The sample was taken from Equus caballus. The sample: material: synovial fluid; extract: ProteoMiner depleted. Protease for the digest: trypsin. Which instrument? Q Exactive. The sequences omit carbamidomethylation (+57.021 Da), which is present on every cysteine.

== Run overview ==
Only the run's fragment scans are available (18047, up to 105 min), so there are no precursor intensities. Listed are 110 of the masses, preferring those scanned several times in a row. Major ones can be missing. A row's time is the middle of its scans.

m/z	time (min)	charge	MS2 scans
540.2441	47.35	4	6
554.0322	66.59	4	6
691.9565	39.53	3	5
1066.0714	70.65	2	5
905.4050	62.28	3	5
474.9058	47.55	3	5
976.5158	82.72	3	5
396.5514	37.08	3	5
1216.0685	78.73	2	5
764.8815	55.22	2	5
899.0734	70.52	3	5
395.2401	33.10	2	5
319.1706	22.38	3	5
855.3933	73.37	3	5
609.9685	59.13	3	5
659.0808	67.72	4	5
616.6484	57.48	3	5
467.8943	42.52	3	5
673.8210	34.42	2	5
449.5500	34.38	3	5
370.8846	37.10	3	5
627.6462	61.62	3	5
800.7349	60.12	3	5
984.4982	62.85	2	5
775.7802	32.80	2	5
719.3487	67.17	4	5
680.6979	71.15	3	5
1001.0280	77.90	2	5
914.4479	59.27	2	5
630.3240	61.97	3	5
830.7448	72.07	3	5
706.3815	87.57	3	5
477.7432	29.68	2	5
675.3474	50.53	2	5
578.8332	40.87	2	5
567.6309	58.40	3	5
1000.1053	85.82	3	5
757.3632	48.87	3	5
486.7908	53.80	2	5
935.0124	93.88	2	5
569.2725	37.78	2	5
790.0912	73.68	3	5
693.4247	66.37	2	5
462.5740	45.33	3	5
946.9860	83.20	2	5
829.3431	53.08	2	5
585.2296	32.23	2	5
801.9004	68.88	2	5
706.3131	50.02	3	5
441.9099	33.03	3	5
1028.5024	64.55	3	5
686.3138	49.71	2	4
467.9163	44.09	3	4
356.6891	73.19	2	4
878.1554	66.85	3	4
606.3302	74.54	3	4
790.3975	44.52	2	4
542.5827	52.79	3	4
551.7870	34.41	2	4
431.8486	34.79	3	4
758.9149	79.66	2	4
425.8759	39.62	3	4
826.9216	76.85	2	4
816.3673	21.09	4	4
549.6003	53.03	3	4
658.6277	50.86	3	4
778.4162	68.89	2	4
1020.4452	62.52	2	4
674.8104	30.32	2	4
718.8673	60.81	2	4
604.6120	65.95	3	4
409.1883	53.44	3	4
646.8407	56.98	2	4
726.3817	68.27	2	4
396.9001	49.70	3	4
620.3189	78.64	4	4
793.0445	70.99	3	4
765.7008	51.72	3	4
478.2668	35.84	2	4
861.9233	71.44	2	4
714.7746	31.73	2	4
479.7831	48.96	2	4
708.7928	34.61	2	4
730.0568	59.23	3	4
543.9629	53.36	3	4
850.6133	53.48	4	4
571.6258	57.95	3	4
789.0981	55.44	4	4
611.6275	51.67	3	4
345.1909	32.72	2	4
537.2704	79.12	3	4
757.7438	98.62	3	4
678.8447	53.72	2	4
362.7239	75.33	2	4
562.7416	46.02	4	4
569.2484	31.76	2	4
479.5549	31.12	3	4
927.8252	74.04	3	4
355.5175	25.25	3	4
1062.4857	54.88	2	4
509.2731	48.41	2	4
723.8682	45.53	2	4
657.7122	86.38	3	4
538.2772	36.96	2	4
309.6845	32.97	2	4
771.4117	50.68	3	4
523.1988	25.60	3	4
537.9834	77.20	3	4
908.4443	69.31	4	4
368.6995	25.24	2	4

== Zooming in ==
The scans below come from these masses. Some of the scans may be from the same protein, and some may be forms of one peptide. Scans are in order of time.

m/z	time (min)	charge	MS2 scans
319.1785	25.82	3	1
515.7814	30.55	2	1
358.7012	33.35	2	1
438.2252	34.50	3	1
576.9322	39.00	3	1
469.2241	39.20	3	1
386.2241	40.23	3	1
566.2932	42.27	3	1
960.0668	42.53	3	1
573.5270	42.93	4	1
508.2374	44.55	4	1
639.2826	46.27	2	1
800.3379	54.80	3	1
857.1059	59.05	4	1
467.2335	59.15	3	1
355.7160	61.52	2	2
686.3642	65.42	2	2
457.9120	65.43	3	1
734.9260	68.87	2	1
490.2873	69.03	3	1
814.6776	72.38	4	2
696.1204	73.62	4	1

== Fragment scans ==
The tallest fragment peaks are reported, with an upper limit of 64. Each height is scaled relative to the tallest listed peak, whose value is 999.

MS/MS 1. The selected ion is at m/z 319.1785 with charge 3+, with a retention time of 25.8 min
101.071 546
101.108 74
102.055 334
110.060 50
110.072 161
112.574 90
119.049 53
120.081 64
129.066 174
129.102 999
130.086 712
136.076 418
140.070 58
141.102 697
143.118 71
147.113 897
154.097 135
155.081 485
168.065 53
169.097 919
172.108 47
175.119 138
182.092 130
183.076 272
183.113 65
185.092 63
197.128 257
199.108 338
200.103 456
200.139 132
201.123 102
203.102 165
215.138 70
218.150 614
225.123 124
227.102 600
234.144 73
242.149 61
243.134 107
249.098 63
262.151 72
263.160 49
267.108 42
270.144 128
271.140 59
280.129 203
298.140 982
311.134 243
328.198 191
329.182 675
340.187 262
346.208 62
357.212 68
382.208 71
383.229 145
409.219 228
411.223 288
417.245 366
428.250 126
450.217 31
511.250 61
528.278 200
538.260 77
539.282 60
Ion assignments: 147.113: y1 +K, 218.150: y2 +A, 346.208: y3 +Q, 417.245: y4 +A, 169.097: b2 +AP, 298.140: b3 +E, 411.223: b4 +L, 539.282: b5 +Q, 129.102: y1-H2O, 130.086: y1-NH3, 200.139: y2-H2O, 201.123: y2-NH3, 328.198: y3-H2O, 329.182: y3-NH3, 528.278: y5-NH3, 280.129: b3-H2O, 141.102: a2, 270.144: a3, 383.229: a4, 172.108: internal QA-CO, 199.108: internal PE-CO, 200.103: internal QA, 215.138: internal EL-CO, 225.123: internal EL-H2O, 227.102: internal PE, 242.149: internal LQ, 243.134: internal EL, 271.140: internal AQA, 340.187: internal PEL, 101.071: imm Q, 101.108: imm K, 102.055: imm E
Best hit: APELQAQAK, confident
Protein: Apolipoprotein A-II (APOA2, P83704)

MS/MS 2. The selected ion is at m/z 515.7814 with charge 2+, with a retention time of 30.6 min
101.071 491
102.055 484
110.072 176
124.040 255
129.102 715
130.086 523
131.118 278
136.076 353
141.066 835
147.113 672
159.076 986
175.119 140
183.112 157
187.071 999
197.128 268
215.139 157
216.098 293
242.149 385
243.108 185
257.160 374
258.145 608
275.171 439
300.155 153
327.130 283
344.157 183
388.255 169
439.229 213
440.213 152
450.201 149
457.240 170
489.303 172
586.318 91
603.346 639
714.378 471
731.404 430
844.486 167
Ion assignments: 147.113: y1 +K, 275.171: y2 +Q, 388.255: y3 +L, 489.303: y4 +T, 603.346: y5 +N, 731.404: y6 +Q, 844.486: y7 +I, 187.071: b2 +GE, 300.155: b3 +I, 129.102: y1-H2O, 130.086: y1-NH3, 257.160: y2-H2O, 258.145: y2-NH3, 586.318: y5-NH3, 714.378: y6-NH3, 159.076: a2, 197.128: internal TL-H2O, 215.139: internal TL, 216.098: internal NT, 242.149: internal IQ, 243.108: internal QN, 344.157: internal QNT, 457.240: internal IQNT, 101.071: imm Q, 102.055: imm E
Best hit: GEIQNTLQK, confident
Protein: Kallikrein B1 (KLKB1, A0A9L0S4R5)

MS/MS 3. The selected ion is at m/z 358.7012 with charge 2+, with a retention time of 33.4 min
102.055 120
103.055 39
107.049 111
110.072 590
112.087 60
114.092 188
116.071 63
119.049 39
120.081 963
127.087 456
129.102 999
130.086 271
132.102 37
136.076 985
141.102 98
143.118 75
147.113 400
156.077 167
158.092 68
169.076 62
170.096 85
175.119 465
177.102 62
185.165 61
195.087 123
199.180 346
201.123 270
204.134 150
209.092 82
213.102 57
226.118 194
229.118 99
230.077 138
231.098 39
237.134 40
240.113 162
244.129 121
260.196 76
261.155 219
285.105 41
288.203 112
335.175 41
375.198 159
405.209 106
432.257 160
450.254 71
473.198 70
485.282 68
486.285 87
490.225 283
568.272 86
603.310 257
Ion assignments: 147.113: y1 +K, 204.134: y2 +G, 261.155: y3 +G, 375.198: y4 +N, 490.225: y5 +D, 603.310: y6 +L, 129.102: y1-H2O, 130.086: y1-NH3, 244.129: y3-NH3, 473.198: y5-NH3, 199.180: a2
Best hit: ILDNGGK, confident
Protein: Collagen alpha-1(XIV) chain (COL14A1, A0A9L0RD15)

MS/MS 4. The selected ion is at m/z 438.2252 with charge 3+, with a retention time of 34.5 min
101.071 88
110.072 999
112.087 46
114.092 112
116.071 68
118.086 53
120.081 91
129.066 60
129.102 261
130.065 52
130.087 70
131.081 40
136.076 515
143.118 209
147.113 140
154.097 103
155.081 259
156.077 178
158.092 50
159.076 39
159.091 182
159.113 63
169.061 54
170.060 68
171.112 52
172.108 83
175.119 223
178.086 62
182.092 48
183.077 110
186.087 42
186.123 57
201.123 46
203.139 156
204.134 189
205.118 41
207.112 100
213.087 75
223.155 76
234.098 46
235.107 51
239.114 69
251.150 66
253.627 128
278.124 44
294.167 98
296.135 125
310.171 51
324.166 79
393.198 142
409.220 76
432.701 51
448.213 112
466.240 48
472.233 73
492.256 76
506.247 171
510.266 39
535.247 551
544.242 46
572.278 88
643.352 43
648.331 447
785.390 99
Ion assignments: 175.119: y1 +R, 448.213: y4 +GSE, 535.247: y5 +S, 648.331: y6 +L, 785.390: y7 +H, 393.198: y7^2, 472.233: y9^2 +GT, 158.092: y1-NH3, 182.092: b2-H2O, 183.077: b2-NH3, 239.114: b3-H2O, 409.220: b5-H2O, 510.266: b6-H2O, 324.166: b7-H2O^2, 101.071: a1, 172.108: a2, 129.066: internal AG, 131.081: internal GT-CO, 143.118: internal GL-CO, 159.076: internal GT, 171.112: internal GL, 201.123: internal LS, 223.155: internal HL-CO, 251.150: internal HL, 278.124: internal GTH-H2O, 296.135: internal GTH, 110.072: imm H, 112.087: imm R-NH3
Best hit: QAGLGTHLSGSER, confident
Protein: Transforming growth factor-beta-induced protein ig-h3 (TGFBI, F6UMQ4)

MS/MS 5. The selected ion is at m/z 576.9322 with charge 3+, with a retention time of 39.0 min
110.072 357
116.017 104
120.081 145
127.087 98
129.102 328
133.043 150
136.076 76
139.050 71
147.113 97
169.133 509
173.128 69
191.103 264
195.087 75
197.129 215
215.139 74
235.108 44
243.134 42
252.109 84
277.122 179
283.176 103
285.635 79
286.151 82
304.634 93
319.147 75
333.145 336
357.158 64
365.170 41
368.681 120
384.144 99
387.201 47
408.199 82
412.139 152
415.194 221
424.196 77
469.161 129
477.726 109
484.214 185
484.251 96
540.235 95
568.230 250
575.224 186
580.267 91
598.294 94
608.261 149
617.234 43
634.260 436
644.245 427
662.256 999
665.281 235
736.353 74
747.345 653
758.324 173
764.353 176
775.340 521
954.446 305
Ion assignments: 191.103: y2 +TA, 484.251: y5 +HGV, 598.294: y7 +GG, 758.324: y8 +C, 954.446: y10 +PV, 477.726: y10^2, 286.151: b2 +RE, 415.194: b3 +E, 575.224: b4 +C, 662.256: b5 +S, 775.340: b6 +I, 644.245: b5-H2O, 387.201: a3, 634.260: a5, 747.345: a6, 252.109: internal GGH, 357.158: internal PVC, 412.139: internal CGGH, 608.261: internal PVCGGH, 110.072: imm H, 133.043: imm C(cam)
Best hit: REECSIPVCGGHGVTA, confident
Protein: Prothrombin (F2, F7BFJ1)

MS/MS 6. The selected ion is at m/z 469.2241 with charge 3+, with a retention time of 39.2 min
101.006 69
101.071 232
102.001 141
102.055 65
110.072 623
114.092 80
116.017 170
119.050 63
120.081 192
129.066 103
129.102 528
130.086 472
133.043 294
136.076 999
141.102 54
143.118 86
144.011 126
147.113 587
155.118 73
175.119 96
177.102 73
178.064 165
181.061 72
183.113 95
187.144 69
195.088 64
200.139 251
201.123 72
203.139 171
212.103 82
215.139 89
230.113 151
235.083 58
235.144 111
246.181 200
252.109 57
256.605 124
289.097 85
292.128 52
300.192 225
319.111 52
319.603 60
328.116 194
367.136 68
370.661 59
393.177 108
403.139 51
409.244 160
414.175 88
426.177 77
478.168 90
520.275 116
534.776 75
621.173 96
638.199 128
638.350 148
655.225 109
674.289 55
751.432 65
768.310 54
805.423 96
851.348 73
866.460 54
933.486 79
Ion assignments: 147.113: y1 +K, 246.181: y2 +V, 409.244: y3 +Y, 638.350: y5 +TQ, 751.432: y6 +L, 866.460: y7 +D, 289.097: b2 +CQ, 403.139: b3 +N, 655.225: b5 +HD, 328.116: b5^2, 768.310: b6 +L, 129.102: y1-H2O, 130.086: y1-NH3, 520.275: y4-NH3, 638.199: b5-NH3, 319.111: b5-H2O^2, 319.603: b5-NH3^2, 851.348: b7-H2O, 426.177: b7-H2O^2, 133.043: a1, 187.144: internal LT-CO, 212.103: internal TQ-H2O, 215.139: internal LT, 230.113: internal TQ, 252.109: internal NH, 292.128: internal QY, 367.136: internal NHD, 393.177: internal TQY, 101.071: imm Q, 110.072: imm H, 136.076: imm Y
Best hit: CQNHDLTQYVK, confident
Protein: lysozyme (LYZ, F7CU94)

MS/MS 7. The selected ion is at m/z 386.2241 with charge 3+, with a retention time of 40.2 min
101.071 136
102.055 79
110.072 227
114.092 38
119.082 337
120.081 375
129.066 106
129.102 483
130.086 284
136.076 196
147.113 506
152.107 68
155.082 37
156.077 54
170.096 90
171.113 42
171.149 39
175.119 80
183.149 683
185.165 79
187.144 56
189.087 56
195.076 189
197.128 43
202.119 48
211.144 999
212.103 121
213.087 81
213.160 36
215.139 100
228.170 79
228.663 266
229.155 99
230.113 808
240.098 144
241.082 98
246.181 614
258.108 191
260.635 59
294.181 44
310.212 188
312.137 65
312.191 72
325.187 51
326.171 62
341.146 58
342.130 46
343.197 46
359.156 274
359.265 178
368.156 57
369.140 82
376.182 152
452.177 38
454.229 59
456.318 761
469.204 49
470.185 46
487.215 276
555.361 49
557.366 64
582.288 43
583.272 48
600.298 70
Ion assignments: 147.113: y1 +K, 246.181: y2 +V, 359.265: y3 +L, 456.318: y4 +P, 228.663: y4^2, 557.366: y5 +T, 230.113: b2 +TQ, 359.156: b3 +E, 487.215: b4 +Q, 600.298: b5 +L, 129.102: y1-H2O, 130.086: y1-NH3, 228.170: y2-H2O, 229.155: y2-NH3, 212.103: b2-H2O, 213.087: b2-NH3, 341.146: b3-H2O, 342.130: b3-NH3, 469.204: b4-H2O, 470.185: b4-NH3, 582.288: b5-H2O, 583.272: b5-NH3, 202.119: a2, 183.149: internal PL-CO, 185.165: internal LV-CO, 187.144: internal LT-CO, 197.128: internal LT-H2O, 211.144: internal PL, 213.160: internal LV, 215.139: internal LT, 240.098: internal QE-H2O, 258.108: internal QE, 294.181: internal LTP-H2O, 310.212: internal PLV, 312.191: internal LTP, 325.187: internal QLT-H2O, 343.197: internal QLT, 101.071: imm Q, 102.055: imm E
Best hit: TQEQLTPLVK, confident
Protein: Apolipoprotein A-II (APOA2, P83704)

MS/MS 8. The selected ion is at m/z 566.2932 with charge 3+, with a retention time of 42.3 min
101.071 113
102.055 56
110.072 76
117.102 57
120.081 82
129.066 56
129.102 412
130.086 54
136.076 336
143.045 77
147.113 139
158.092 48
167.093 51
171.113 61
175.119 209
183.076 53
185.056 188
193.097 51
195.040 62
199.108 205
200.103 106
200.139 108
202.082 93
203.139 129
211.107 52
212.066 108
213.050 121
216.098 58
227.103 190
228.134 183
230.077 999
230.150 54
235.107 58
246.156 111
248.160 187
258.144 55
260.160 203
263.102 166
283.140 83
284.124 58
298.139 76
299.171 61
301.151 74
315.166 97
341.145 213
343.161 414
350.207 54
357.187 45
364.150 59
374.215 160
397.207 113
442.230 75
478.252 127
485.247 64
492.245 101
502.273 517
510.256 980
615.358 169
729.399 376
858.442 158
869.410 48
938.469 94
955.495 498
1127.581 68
Ion assignments: 175.119: y1 +R, 246.156: y2 +A, 374.215: y3 +Q, 502.273: y4 +Q, 615.358: y5 +I, 729.399: y6 +N, 858.442: y7 +E, 955.495: y8 +P, 478.252: y8^2, 1127.581: y10 +AT, 230.077: b2 +DN, 343.161: b3 +L, 442.230: b4 +V, 158.092: y1-NH3, 357.187: y3-NH3, 485.247: y4-NH3, 938.469: y8-NH3, 212.066: b2-H2O, 213.050: b2-NH3, 202.082: a2, 315.166: a3, 171.113: internal TP-CO, 199.108: internal TP, 200.103: internal QA, 200.139: internal NL-CO, 227.103: internal PE, 228.134: internal NL, 283.140: internal QAT-H2O, 299.171: internal VQA, 301.151: internal QAT, 341.145: internal PEN, 101.071: imm Q, 102.055: imm E
Best hit: DNLVQATPENIQQAR, confident
Protein: Inter-alpha-trypsin inhibitor heavy chain H3 (ITIH3, F7AE68)

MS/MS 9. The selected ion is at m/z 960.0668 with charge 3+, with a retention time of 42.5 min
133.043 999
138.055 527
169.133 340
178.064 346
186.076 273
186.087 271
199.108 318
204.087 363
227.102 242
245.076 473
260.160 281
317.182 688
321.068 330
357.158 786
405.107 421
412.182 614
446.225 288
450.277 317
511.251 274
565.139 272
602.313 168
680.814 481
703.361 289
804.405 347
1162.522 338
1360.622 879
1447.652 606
Ion assignments: 260.160: y2 +P[+15.9949]K, 317.182: y3 +G, 446.225: y4 +E, 602.313: y6 +GV, 703.361: y7 +T, 804.405: y8 +T, 1162.522: y11 +DDQ, 1360.622: y13 +PT, 680.814: y13^2, 1447.652: y14 +S, 245.076: b2 +DE, 405.107: b3 +C, 565.139: b4 +C, 186.087: internal GQ, 199.108: internal PT, 227.102: internal PE, 321.068: internal CC, 357.158: internal CPV, 412.182: internal PEGQ, 511.251: internal PEGQV, 133.043: imm C(cam)
Best hit: DECCPVCPEGQVSPTDDQTTGVEGP[+15.9949]K, tentative
Protein: Collagen type I alpha 1 chain (COL1A1, A0A9L0RB71), if the peptide is right

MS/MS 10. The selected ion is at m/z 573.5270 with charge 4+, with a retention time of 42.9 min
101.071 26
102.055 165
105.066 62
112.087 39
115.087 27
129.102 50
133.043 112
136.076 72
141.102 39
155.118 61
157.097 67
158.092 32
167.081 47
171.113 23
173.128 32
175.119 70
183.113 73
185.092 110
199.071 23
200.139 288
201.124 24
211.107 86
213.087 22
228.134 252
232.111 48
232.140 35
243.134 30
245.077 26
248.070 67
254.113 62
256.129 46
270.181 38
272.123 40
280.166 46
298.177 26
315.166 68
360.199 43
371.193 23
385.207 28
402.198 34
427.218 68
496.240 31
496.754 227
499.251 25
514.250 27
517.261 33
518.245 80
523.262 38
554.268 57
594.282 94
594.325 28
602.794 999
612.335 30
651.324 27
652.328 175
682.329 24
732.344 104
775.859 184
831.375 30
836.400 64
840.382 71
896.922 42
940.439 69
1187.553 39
Ion assignments: 175.119: y1 +R, 232.140: y2 +G, 360.199: y3 +Q, 523.262: y4 +Y, 651.324: y5 +Q, 836.400: y7 +GQ, 496.754: y8^2 +R, 554.268: y9^2 +D, 602.794: y10^2 +P, 402.198: y10^3, 652.328: y11^2 +V, 732.344: y12^2 +C, 775.859: y13^2 +S, 840.382: y14^2 +E, 896.922: y15^2 +L, 940.439: y16^2 +S, 228.134: b2 +NL, 315.166: b3 +S, 499.251: b5 +PS, 612.335: b6 +L, 158.092: y1-NH3, 1187.553: y10-NH3, 594.282: y10-NH3^2, 831.375: y14-H2O^2, 211.107: b2-NH3, 594.325: b6-H2O, 200.139: a2, 157.097: internal SP-CO, 167.081: internal SP-H2O, 173.128: internal LS-CO, 183.113: internal LS-H2O, 185.092: internal SP, 201.124: internal LS, 213.087: internal PD, 243.134: internal LE, 248.070: internal SC, 254.113: internal SPS-H2O, 272.123: internal SPS, 280.166: internal LSP-H2O, 298.177: internal LSP, 385.207: internal LSPS, 427.218: internal PSLE, 514.250: internal PSLES, 682.329: internal PDRGQQ, 101.071: imm Q, 102.055: imm E, 112.087: imm R-NH3, 133.043: imm C(cam), 136.076: imm Y
Best hit: NLSPSLESCVPDRGQQYQGR, confident
Protein: Prothrombin (F2, F7BFJ1)

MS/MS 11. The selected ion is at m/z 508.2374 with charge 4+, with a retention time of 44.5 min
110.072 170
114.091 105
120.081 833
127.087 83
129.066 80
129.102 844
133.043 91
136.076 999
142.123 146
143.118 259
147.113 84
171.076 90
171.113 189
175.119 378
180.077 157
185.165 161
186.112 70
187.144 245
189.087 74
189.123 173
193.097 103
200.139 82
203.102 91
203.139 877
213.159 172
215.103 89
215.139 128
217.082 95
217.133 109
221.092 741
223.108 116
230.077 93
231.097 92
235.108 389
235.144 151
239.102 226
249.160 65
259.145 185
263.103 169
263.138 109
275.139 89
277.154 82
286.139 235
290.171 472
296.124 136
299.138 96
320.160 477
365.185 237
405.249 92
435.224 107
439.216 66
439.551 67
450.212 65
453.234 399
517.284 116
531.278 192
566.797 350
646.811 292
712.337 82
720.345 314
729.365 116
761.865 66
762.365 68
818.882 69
Ion assignments: 175.119: y1 +R, 517.284: y4 +EGR, 259.145: y4^2, 729.365: y6 +PD, 365.185: y6^2, 531.278: y9^2 +GFK, 566.797: y10^2 +A, 646.811: y11^2 +C, 720.345: y12^2 +F, 215.139: b2 +IT, 186.112: y3-NH3^2, 712.337: y6-NH3, 187.144: a2, 120.081: imm F, 133.043: imm C(cam)
Best hit: ITDNM[+15.9949]FCAGFKPDEGRR, confident
Protein: Prothrombin (F2, F7BFJ1)

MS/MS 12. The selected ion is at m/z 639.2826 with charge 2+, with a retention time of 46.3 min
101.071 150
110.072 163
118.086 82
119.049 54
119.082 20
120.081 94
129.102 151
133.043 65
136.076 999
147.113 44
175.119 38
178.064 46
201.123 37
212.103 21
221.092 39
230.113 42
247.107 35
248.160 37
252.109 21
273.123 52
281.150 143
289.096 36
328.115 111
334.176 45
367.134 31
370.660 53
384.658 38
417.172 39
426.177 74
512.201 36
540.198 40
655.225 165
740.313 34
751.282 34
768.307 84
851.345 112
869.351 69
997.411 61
Compared with scan 6, the neutral mass is about 128.10 Da lighter. Shared peaks include scan 6's b2, b5, b5^2 and b6. Shifted by that mass: scan 6's y2 to 118.086 (y1 here), y3 to 281.150 (y2 here).
Ion assignments: 118.086: y1 +V, 281.150: y2 +Y, 289.096: b2 +CQ, 540.198: b4 +NH, 655.225: b5 +D, 328.115: b5^2, 768.307: b6 +L, 384.658: b6^2, 869.351: b7 +T, 997.411: b8 +Q, 751.282: b6-NH3, 851.345: b7-H2O, 426.177: b7-H2O^2, 133.043: a1, 512.201: a4, 740.313: a6, 212.103: internal TQ-H2O, 230.113: internal TQ, 252.109: internal NH, 367.134: internal NHD, 101.071: imm Q, 110.072: imm H, 136.076: imm Y
Best hit: CQNHDLTQYV, confident
Protein: lysozyme (LYZ, F7CU94)

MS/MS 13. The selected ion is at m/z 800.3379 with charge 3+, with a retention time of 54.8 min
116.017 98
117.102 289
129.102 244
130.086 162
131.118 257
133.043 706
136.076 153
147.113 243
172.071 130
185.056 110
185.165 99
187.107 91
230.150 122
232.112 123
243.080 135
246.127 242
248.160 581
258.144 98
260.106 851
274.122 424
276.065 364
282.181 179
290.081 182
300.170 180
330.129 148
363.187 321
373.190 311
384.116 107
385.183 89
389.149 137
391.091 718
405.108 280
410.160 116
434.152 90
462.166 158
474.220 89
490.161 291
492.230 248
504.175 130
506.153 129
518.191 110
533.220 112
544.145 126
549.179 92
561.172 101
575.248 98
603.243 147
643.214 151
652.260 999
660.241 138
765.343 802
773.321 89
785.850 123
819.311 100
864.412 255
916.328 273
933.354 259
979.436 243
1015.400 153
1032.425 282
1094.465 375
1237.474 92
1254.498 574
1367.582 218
Ion assignments: 147.113: y1 +K, 248.160: y2 +T, 363.187: y3 +D, 492.230: y4 +E, 652.260: y5 +C, 765.343: y6 +I, 864.412: y7 +V, 979.436: y8 +D, 1094.465: y9 +D, 1254.498: y10 +C, 1367.582: y11 +L, 260.106: b2 +VC, 373.190: b3 +I, 533.220: b4 +C, 819.311: b7 +DNG, 933.354: b8 +N, 1032.425: b9 +V, 129.102: y1-H2O, 130.086: y1-NH3, 230.150: y2-H2O, 474.220: y4-H2O, 1237.474: y10-NH3, 916.328: b8-NH3, 1015.400: b9-NH3, 232.112: a2, 172.071: internal NG, 246.127: internal CI-CO, 274.122: internal CI, 276.065: internal CD, 290.081: internal CE, 330.129: internal DDV, 385.183: internal NGNV, 389.149: internal ICD, 391.091: internal CDD, 405.108: internal CED, 434.152: internal CIC, 490.161: internal CDDV, 504.175: internal LCDD, 506.153: internal CEDT, 518.191: internal ICED, 549.179: internal CICD, 133.043: imm C(cam)
Best hit: VCICDNGNVLCDDVICEDTK, confident
Protein: Collagen type I alpha 1 chain (COL1A1, A0A9L0RB71)

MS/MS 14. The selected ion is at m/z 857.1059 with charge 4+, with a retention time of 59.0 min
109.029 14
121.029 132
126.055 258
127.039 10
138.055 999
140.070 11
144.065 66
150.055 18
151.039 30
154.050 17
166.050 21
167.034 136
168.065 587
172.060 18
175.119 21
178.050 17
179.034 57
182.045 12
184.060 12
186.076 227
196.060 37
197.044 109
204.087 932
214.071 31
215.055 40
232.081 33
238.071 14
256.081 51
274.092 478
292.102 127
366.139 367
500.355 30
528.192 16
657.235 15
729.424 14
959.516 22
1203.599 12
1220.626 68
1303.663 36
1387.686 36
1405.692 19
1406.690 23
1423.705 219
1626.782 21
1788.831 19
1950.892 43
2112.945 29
Ion assignments: 175.119: y1 +R, 500.355: y4 +LLV, 729.424: y6 +ND, 959.516: y8 +TE, 138.055: oxonium HexNAc fragment, 144.065: oxonium HexNAc fragment, 168.065: oxonium HexNAc-2H2O, 186.076: oxonium HexNAc-H2O, 204.087: oxonium HexNAc, 274.092: oxonium NeuAc-H2O, 292.102: oxonium NeuAc, 366.139: oxonium HexHexNAc, 528.192: oxonium Hex2HexNAc, 657.235: oxonium HexHexNAcNeuAc, 1220.626: Y0, 1423.705: Y1, 1626.782: Y2, 1788.831: Y3, 1950.892: Y4, 2112.945: Y5
Best hit: N[+2204.7724]FTENDLLVR, fairly confident
Protein: Prothrombin (F2, F7BFJ1)

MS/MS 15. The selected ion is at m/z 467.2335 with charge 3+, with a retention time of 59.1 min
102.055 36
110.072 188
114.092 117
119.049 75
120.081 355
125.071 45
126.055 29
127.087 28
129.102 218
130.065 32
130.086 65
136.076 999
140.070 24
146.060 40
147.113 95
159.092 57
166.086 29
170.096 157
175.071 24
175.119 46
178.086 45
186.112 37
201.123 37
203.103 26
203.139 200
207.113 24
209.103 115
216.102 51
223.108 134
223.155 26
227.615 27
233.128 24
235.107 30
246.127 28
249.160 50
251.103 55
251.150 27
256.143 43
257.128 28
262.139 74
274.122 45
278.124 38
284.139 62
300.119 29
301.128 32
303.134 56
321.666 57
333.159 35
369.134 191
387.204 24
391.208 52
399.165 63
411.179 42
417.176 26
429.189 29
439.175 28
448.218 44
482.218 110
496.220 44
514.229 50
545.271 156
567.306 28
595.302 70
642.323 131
Ion assignments: 147.113: y1 +K, 262.139: y2 +D, 448.218: y3 +W, 545.271: y4 +P, 642.323: y5 +P, 321.666: y5^2, 209.103: b2 +AH, 369.134: b3 +C, 482.218: b4 +L, 595.302: b5 +L, 129.102: y1-H2O, 130.086: y1-NH3, 216.102: y3-NH3^2, 567.306: a5, 246.127: internal CL-CO, 256.143: internal PW-CO, 274.122: internal CL, 284.139: internal PW, 387.204: internal CLL, 399.165: internal PWD, 411.179: internal HCL, 496.220: internal PPWD, 110.072: imm H, 136.076: imm Y, 159.092: imm W
Best hit: AHCLLYPPWDK, confident
Protein: Prothrombin (F2, F7BFJ1)

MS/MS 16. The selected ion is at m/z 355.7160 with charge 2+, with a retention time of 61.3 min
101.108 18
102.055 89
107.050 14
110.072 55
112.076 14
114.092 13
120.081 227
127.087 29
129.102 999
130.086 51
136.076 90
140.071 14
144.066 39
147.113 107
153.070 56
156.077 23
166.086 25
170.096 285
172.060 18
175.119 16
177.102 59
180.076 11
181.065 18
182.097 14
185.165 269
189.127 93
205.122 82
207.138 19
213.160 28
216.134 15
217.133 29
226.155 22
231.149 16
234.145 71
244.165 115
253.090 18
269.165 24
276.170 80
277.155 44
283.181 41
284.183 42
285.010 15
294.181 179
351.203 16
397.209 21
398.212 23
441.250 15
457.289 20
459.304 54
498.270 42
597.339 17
Ion assignments: nothing assigned
Best hit: none found

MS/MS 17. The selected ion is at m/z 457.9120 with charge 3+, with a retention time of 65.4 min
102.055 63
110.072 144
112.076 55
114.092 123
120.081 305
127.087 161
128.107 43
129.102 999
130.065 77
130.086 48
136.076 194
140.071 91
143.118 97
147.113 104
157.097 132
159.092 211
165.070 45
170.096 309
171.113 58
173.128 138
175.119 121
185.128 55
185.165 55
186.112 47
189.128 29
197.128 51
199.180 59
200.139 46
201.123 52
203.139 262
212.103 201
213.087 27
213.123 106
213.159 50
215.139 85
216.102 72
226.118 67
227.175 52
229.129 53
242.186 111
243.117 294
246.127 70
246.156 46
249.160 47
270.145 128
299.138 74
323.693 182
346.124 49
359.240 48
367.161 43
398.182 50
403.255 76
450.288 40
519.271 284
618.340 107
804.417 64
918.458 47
Ion assignments: 175.119: y1 +R, 246.156: y2 +A, 359.240: y3 +L, 519.271: y4 +C, 618.340: y5 +V, 804.417: y6 +W, 918.458: y7 +N, 157.097: b2 +GV, 229.129: y2-NH3, 226.118: b3-H2O, 129.102: a2, 398.182: internal PNW, 159.092: imm W
Best hit: GVSLPNWVCLAR, confident
Protein: lysozyme (LYZ, F7CU94)

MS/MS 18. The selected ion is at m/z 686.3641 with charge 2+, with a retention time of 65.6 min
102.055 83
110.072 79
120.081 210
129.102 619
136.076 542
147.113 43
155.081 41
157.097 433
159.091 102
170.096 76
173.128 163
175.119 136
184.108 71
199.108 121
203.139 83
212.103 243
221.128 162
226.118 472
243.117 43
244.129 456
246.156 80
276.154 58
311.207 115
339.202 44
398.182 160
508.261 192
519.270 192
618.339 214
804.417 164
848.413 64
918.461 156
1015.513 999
The same neutral mass as scan 17, in a different charge state and at about the same time. Shared peaks include that scan's b2, y1, y2, y4, y5, y6 and y7.
Ion assignments: 175.119: y1 +R, 246.156: y2 +A, 519.270: y4 +CL, 618.339: y5 +V, 804.417: y6 +W, 918.461: y7 +N, 1015.513: y8 +P, 508.261: y8^2, 157.097: b2 +GV, 244.129: b3 +S, 226.118: b3-H2O, 339.202: b4-H2O, 129.102: a2, 184.108: internal PN-CO, 212.103: internal PN, 398.182: internal PNW, 159.091: imm W
Best hit: GVSLPNWVCLAR, confident
Protein: lysozyme (LYZ, F7CU94)

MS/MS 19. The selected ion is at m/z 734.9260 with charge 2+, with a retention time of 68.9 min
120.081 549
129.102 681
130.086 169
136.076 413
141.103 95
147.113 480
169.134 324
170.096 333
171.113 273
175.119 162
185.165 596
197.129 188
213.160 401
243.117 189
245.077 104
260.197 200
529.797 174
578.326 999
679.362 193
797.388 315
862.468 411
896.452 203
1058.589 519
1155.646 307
Ion assignments: 147.113: y1 +K, 260.197: y2 +L, 862.468: y8, 1058.589: y10 +PV, 529.797: y10^2, 1155.646: y11 +P, 578.326: y11^2, 213.160: b2 +VL, 129.102: y1-H2O, 130.086: y1-NH3, 185.165: a2, 169.134: internal PV-CO, 197.129: internal PV
Best hit: VLTPPVGTVMDVLK, fairly confident
Protein: Transforming growth factor-beta-induced protein ig-h3 (TGFBI, F6UMQ4)

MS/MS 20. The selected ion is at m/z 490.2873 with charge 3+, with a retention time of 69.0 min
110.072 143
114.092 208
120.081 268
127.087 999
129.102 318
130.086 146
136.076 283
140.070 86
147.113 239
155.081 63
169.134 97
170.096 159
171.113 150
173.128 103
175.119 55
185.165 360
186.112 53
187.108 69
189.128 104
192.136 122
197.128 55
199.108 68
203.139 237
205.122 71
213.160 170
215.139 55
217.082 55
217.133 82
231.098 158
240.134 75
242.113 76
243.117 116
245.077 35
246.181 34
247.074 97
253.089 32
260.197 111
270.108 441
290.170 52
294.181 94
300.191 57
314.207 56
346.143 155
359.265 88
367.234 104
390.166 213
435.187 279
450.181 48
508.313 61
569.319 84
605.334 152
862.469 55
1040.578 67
The same neutral mass as scan 19, in a different charge state and at about the same time. The peaks in common include scan 19's b2, y1, y2 and y8.
Ion assignments: 147.113: y1 +K, 260.197: y2 +L, 359.265: y3 +V, 605.334: y5 +MD, 862.469: y8 +GTV, 213.160: b2 +VL, 314.207: b3 +T, 508.313: b5 +PP, 129.102: y1-H2O, 130.086: y1-NH3, 1040.578: y10-H2O, 569.319: y11-H2O^2, 185.165: a2, 294.181: internal PPV, 346.143: internal VMD
Best hit: VLTPPVGTVMDVLK, confident
Protein: Transforming growth factor-beta-induced protein ig-h3 (TGFBI, F6UMQ4)

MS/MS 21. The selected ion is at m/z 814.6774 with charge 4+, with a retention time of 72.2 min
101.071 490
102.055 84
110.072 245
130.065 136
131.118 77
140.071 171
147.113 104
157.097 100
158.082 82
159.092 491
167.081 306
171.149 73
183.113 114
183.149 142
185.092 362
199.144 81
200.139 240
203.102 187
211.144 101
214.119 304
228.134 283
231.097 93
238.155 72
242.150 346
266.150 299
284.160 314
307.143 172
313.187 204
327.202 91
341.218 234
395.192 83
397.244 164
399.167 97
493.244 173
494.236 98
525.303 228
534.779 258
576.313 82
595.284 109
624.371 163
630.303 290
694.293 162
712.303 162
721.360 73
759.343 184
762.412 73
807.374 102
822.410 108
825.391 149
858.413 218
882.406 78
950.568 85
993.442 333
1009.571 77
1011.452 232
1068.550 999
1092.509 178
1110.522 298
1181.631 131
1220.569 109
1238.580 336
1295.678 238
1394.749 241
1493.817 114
Ion assignments: 147.113: y1 +K, 307.143: y2 +C, 493.244: y4 +SV, 630.303: y5 +H, 759.343: y6 +E, 858.413: y7 +V, 1068.550: y9 +PI, 534.779: y9^2, 1181.631: y10 +L, 1295.678: y11 +N, 1394.749: y12 +V, 1493.817: y13 +V, 231.097: b2 +ET, 712.303: b6, 825.391: b7 +I, 882.406: b8 +G, 1011.452: b9 +E, 1110.522: b10 +V, 1238.580: b11 +Q, 399.167: b3-H2O, 694.293: b6-H2O, 807.374: b7-H2O, 993.442: b9-H2O, 1092.509: b10-H2O, 1220.569: b11-H2O, 102.055: a1, 203.102: a2, 157.097: internal PS-CO, 167.081: internal PS-H2O, 171.149: internal VV-CO, 183.149: internal LP-CO, 185.092: internal PS, 199.144: internal VV, 200.139: internal VQ-CO, 211.144: internal LP, 214.119: internal VN, 228.134: internal VQ, 242.150: internal LQ, 266.150: internal PSV-H2O, 284.160: internal PSV, 313.187: internal VVN, 327.202: internal QVV, 341.218: internal VLQ, 397.244: internal PSVL, 525.303: internal PSVLQ, 576.313: internal PIVEH, 624.371: internal PSVLQV, 101.071: imm Q, 110.072: imm H, 159.092: imm W
Best hit: ETWTGHIGEVQPSVLQVVNLPIVEHSVCK, confident
Protein: Prothrombin (F2, F7BFJ1)

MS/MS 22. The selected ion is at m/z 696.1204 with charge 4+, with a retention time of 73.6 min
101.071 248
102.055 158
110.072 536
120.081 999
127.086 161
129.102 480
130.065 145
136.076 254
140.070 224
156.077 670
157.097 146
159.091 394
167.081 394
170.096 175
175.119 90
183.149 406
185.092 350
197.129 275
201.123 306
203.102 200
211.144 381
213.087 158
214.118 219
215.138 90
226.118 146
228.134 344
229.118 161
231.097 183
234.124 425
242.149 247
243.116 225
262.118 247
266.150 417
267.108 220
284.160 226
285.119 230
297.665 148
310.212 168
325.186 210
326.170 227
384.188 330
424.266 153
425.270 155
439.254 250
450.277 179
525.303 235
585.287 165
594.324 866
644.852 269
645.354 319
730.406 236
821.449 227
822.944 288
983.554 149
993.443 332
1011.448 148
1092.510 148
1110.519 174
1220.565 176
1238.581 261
Against scan 21, this peptide measures about 474.23 Da lighter. Recurring here: scan 21's b2, b9, b10 and b11. Shifted by that mass, divided by the ion's charge: scan 21's y5 to 156.077 (y1 here), y6 to 285.119 (y2 here), y7 to 384.188 (y3 here), y9 to 594.324 (y5 here), y9^2 to 297.665 (y5^2 here).
Ion assignments: 156.077: y1 +H, 285.119: y2 +E, 384.188: y3 +V, 594.324: y5 +PI, 297.665: y5^2, 821.449: y7 +NL, 231.097: b2 +ET, 1011.448: b9, 1110.519: b10 +V, 1238.581: b11 +Q, 267.108: y2-H2O, 213.087: b2-H2O, 993.443: b9-H2O, 1092.510: b10-H2O, 1220.565: b11-H2O, 102.055: a1, 203.102: a2, 266.150: internal PSV-H2O, 284.160: internal PSV, 310.212: internal PIV, 325.186: internal VQP, 439.254: internal PIVE, 525.303: internal PSVLQ, 101.071: imm Q, 110.072: imm H, 159.091: imm W
Best hit: ETWTGHIGEVQPSVLQVVNLPIVEH, fairly confident
Protein: Prothrombin (F2, F7BFJ1)

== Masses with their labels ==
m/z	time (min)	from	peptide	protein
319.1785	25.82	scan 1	APELQAQAK	APOA2
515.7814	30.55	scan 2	GEIQNTLQK	KLKB1
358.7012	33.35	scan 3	ILDNGGK	COL14A1
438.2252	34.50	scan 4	QAGLGTHLSGSER	TGFBI
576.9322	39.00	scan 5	REECSIPVCGGHGVTA	Prothrombin (F7BFJ1)
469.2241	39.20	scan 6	CQNHDLTQYVK	LYZ
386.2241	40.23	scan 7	TQEQLTPLVK	APOA2
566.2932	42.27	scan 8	DNLVQATPENIQQAR	ITIH3
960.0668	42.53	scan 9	DECCPVCPEGQVSPTDDQTTGVEGP[+15.9949]K (only a guess)	COL1A1, if the peptide is right
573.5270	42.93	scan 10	NLSPSLESCVPDRGQQYQGR	Prothrombin (F7BFJ1)
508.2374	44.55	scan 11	ITDNM[+15.9949]FCAGFKPDEGRR	Prothrombin (F7BFJ1)
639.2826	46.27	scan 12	CQNHDLTQYV	LYZ
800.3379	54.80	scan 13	VCICDNGNVLCDDVICEDTK	COL1A1
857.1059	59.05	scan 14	N[+2204.7724]FTENDLLVR	Prothrombin (F7BFJ1)
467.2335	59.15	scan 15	AHCLLYPPWDK	Prothrombin (F7BFJ1)
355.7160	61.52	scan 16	unknown	-
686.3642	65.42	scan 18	GVSLPNWVCLAR	LYZ
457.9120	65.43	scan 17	GVSLPNWVCLAR	LYZ
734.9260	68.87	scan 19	VLTPPVGTVMDVLK	TGFBI
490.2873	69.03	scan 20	VLTPPVGTVMDVLK	TGFBI
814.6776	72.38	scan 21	ETWTGHIGEVQPSVLQVVNLPIVEHSVCK	Prothrombin (F7BFJ1)
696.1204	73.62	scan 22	ETWTGHIGEVQPSVLQVVNLPIVEH	Prothrombin (F7BFJ1)

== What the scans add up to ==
- Scans 1 and 7: 2 peptides of Apolipoprotein A-II (APOA2, P83704). These scans cover residues 31-39 and 45-54 of its 76 residues.
- Scans 4, 19 and 20: 2 peptides of Transforming growth factor-beta-induced protein ig-h3 (TGFBI, F6UMQ4). These scans cover residues 397-409 and 497-510 of its 734 residues.
- Scans 5, 10, 11, 14, 15, 21 and 22: 7 peptides of Prothrombin (F2, F7BFJ1). These scans cover residues 179-194, 205-224, 405-425, 509-537 and 544-560 of its 622 residues.
- Scans 6, 12, 17 and 18: 3 peptides of lysozyme (LYZ, F7CU94). These scans cover residues 40-51 and 134-144 of its 148 residues.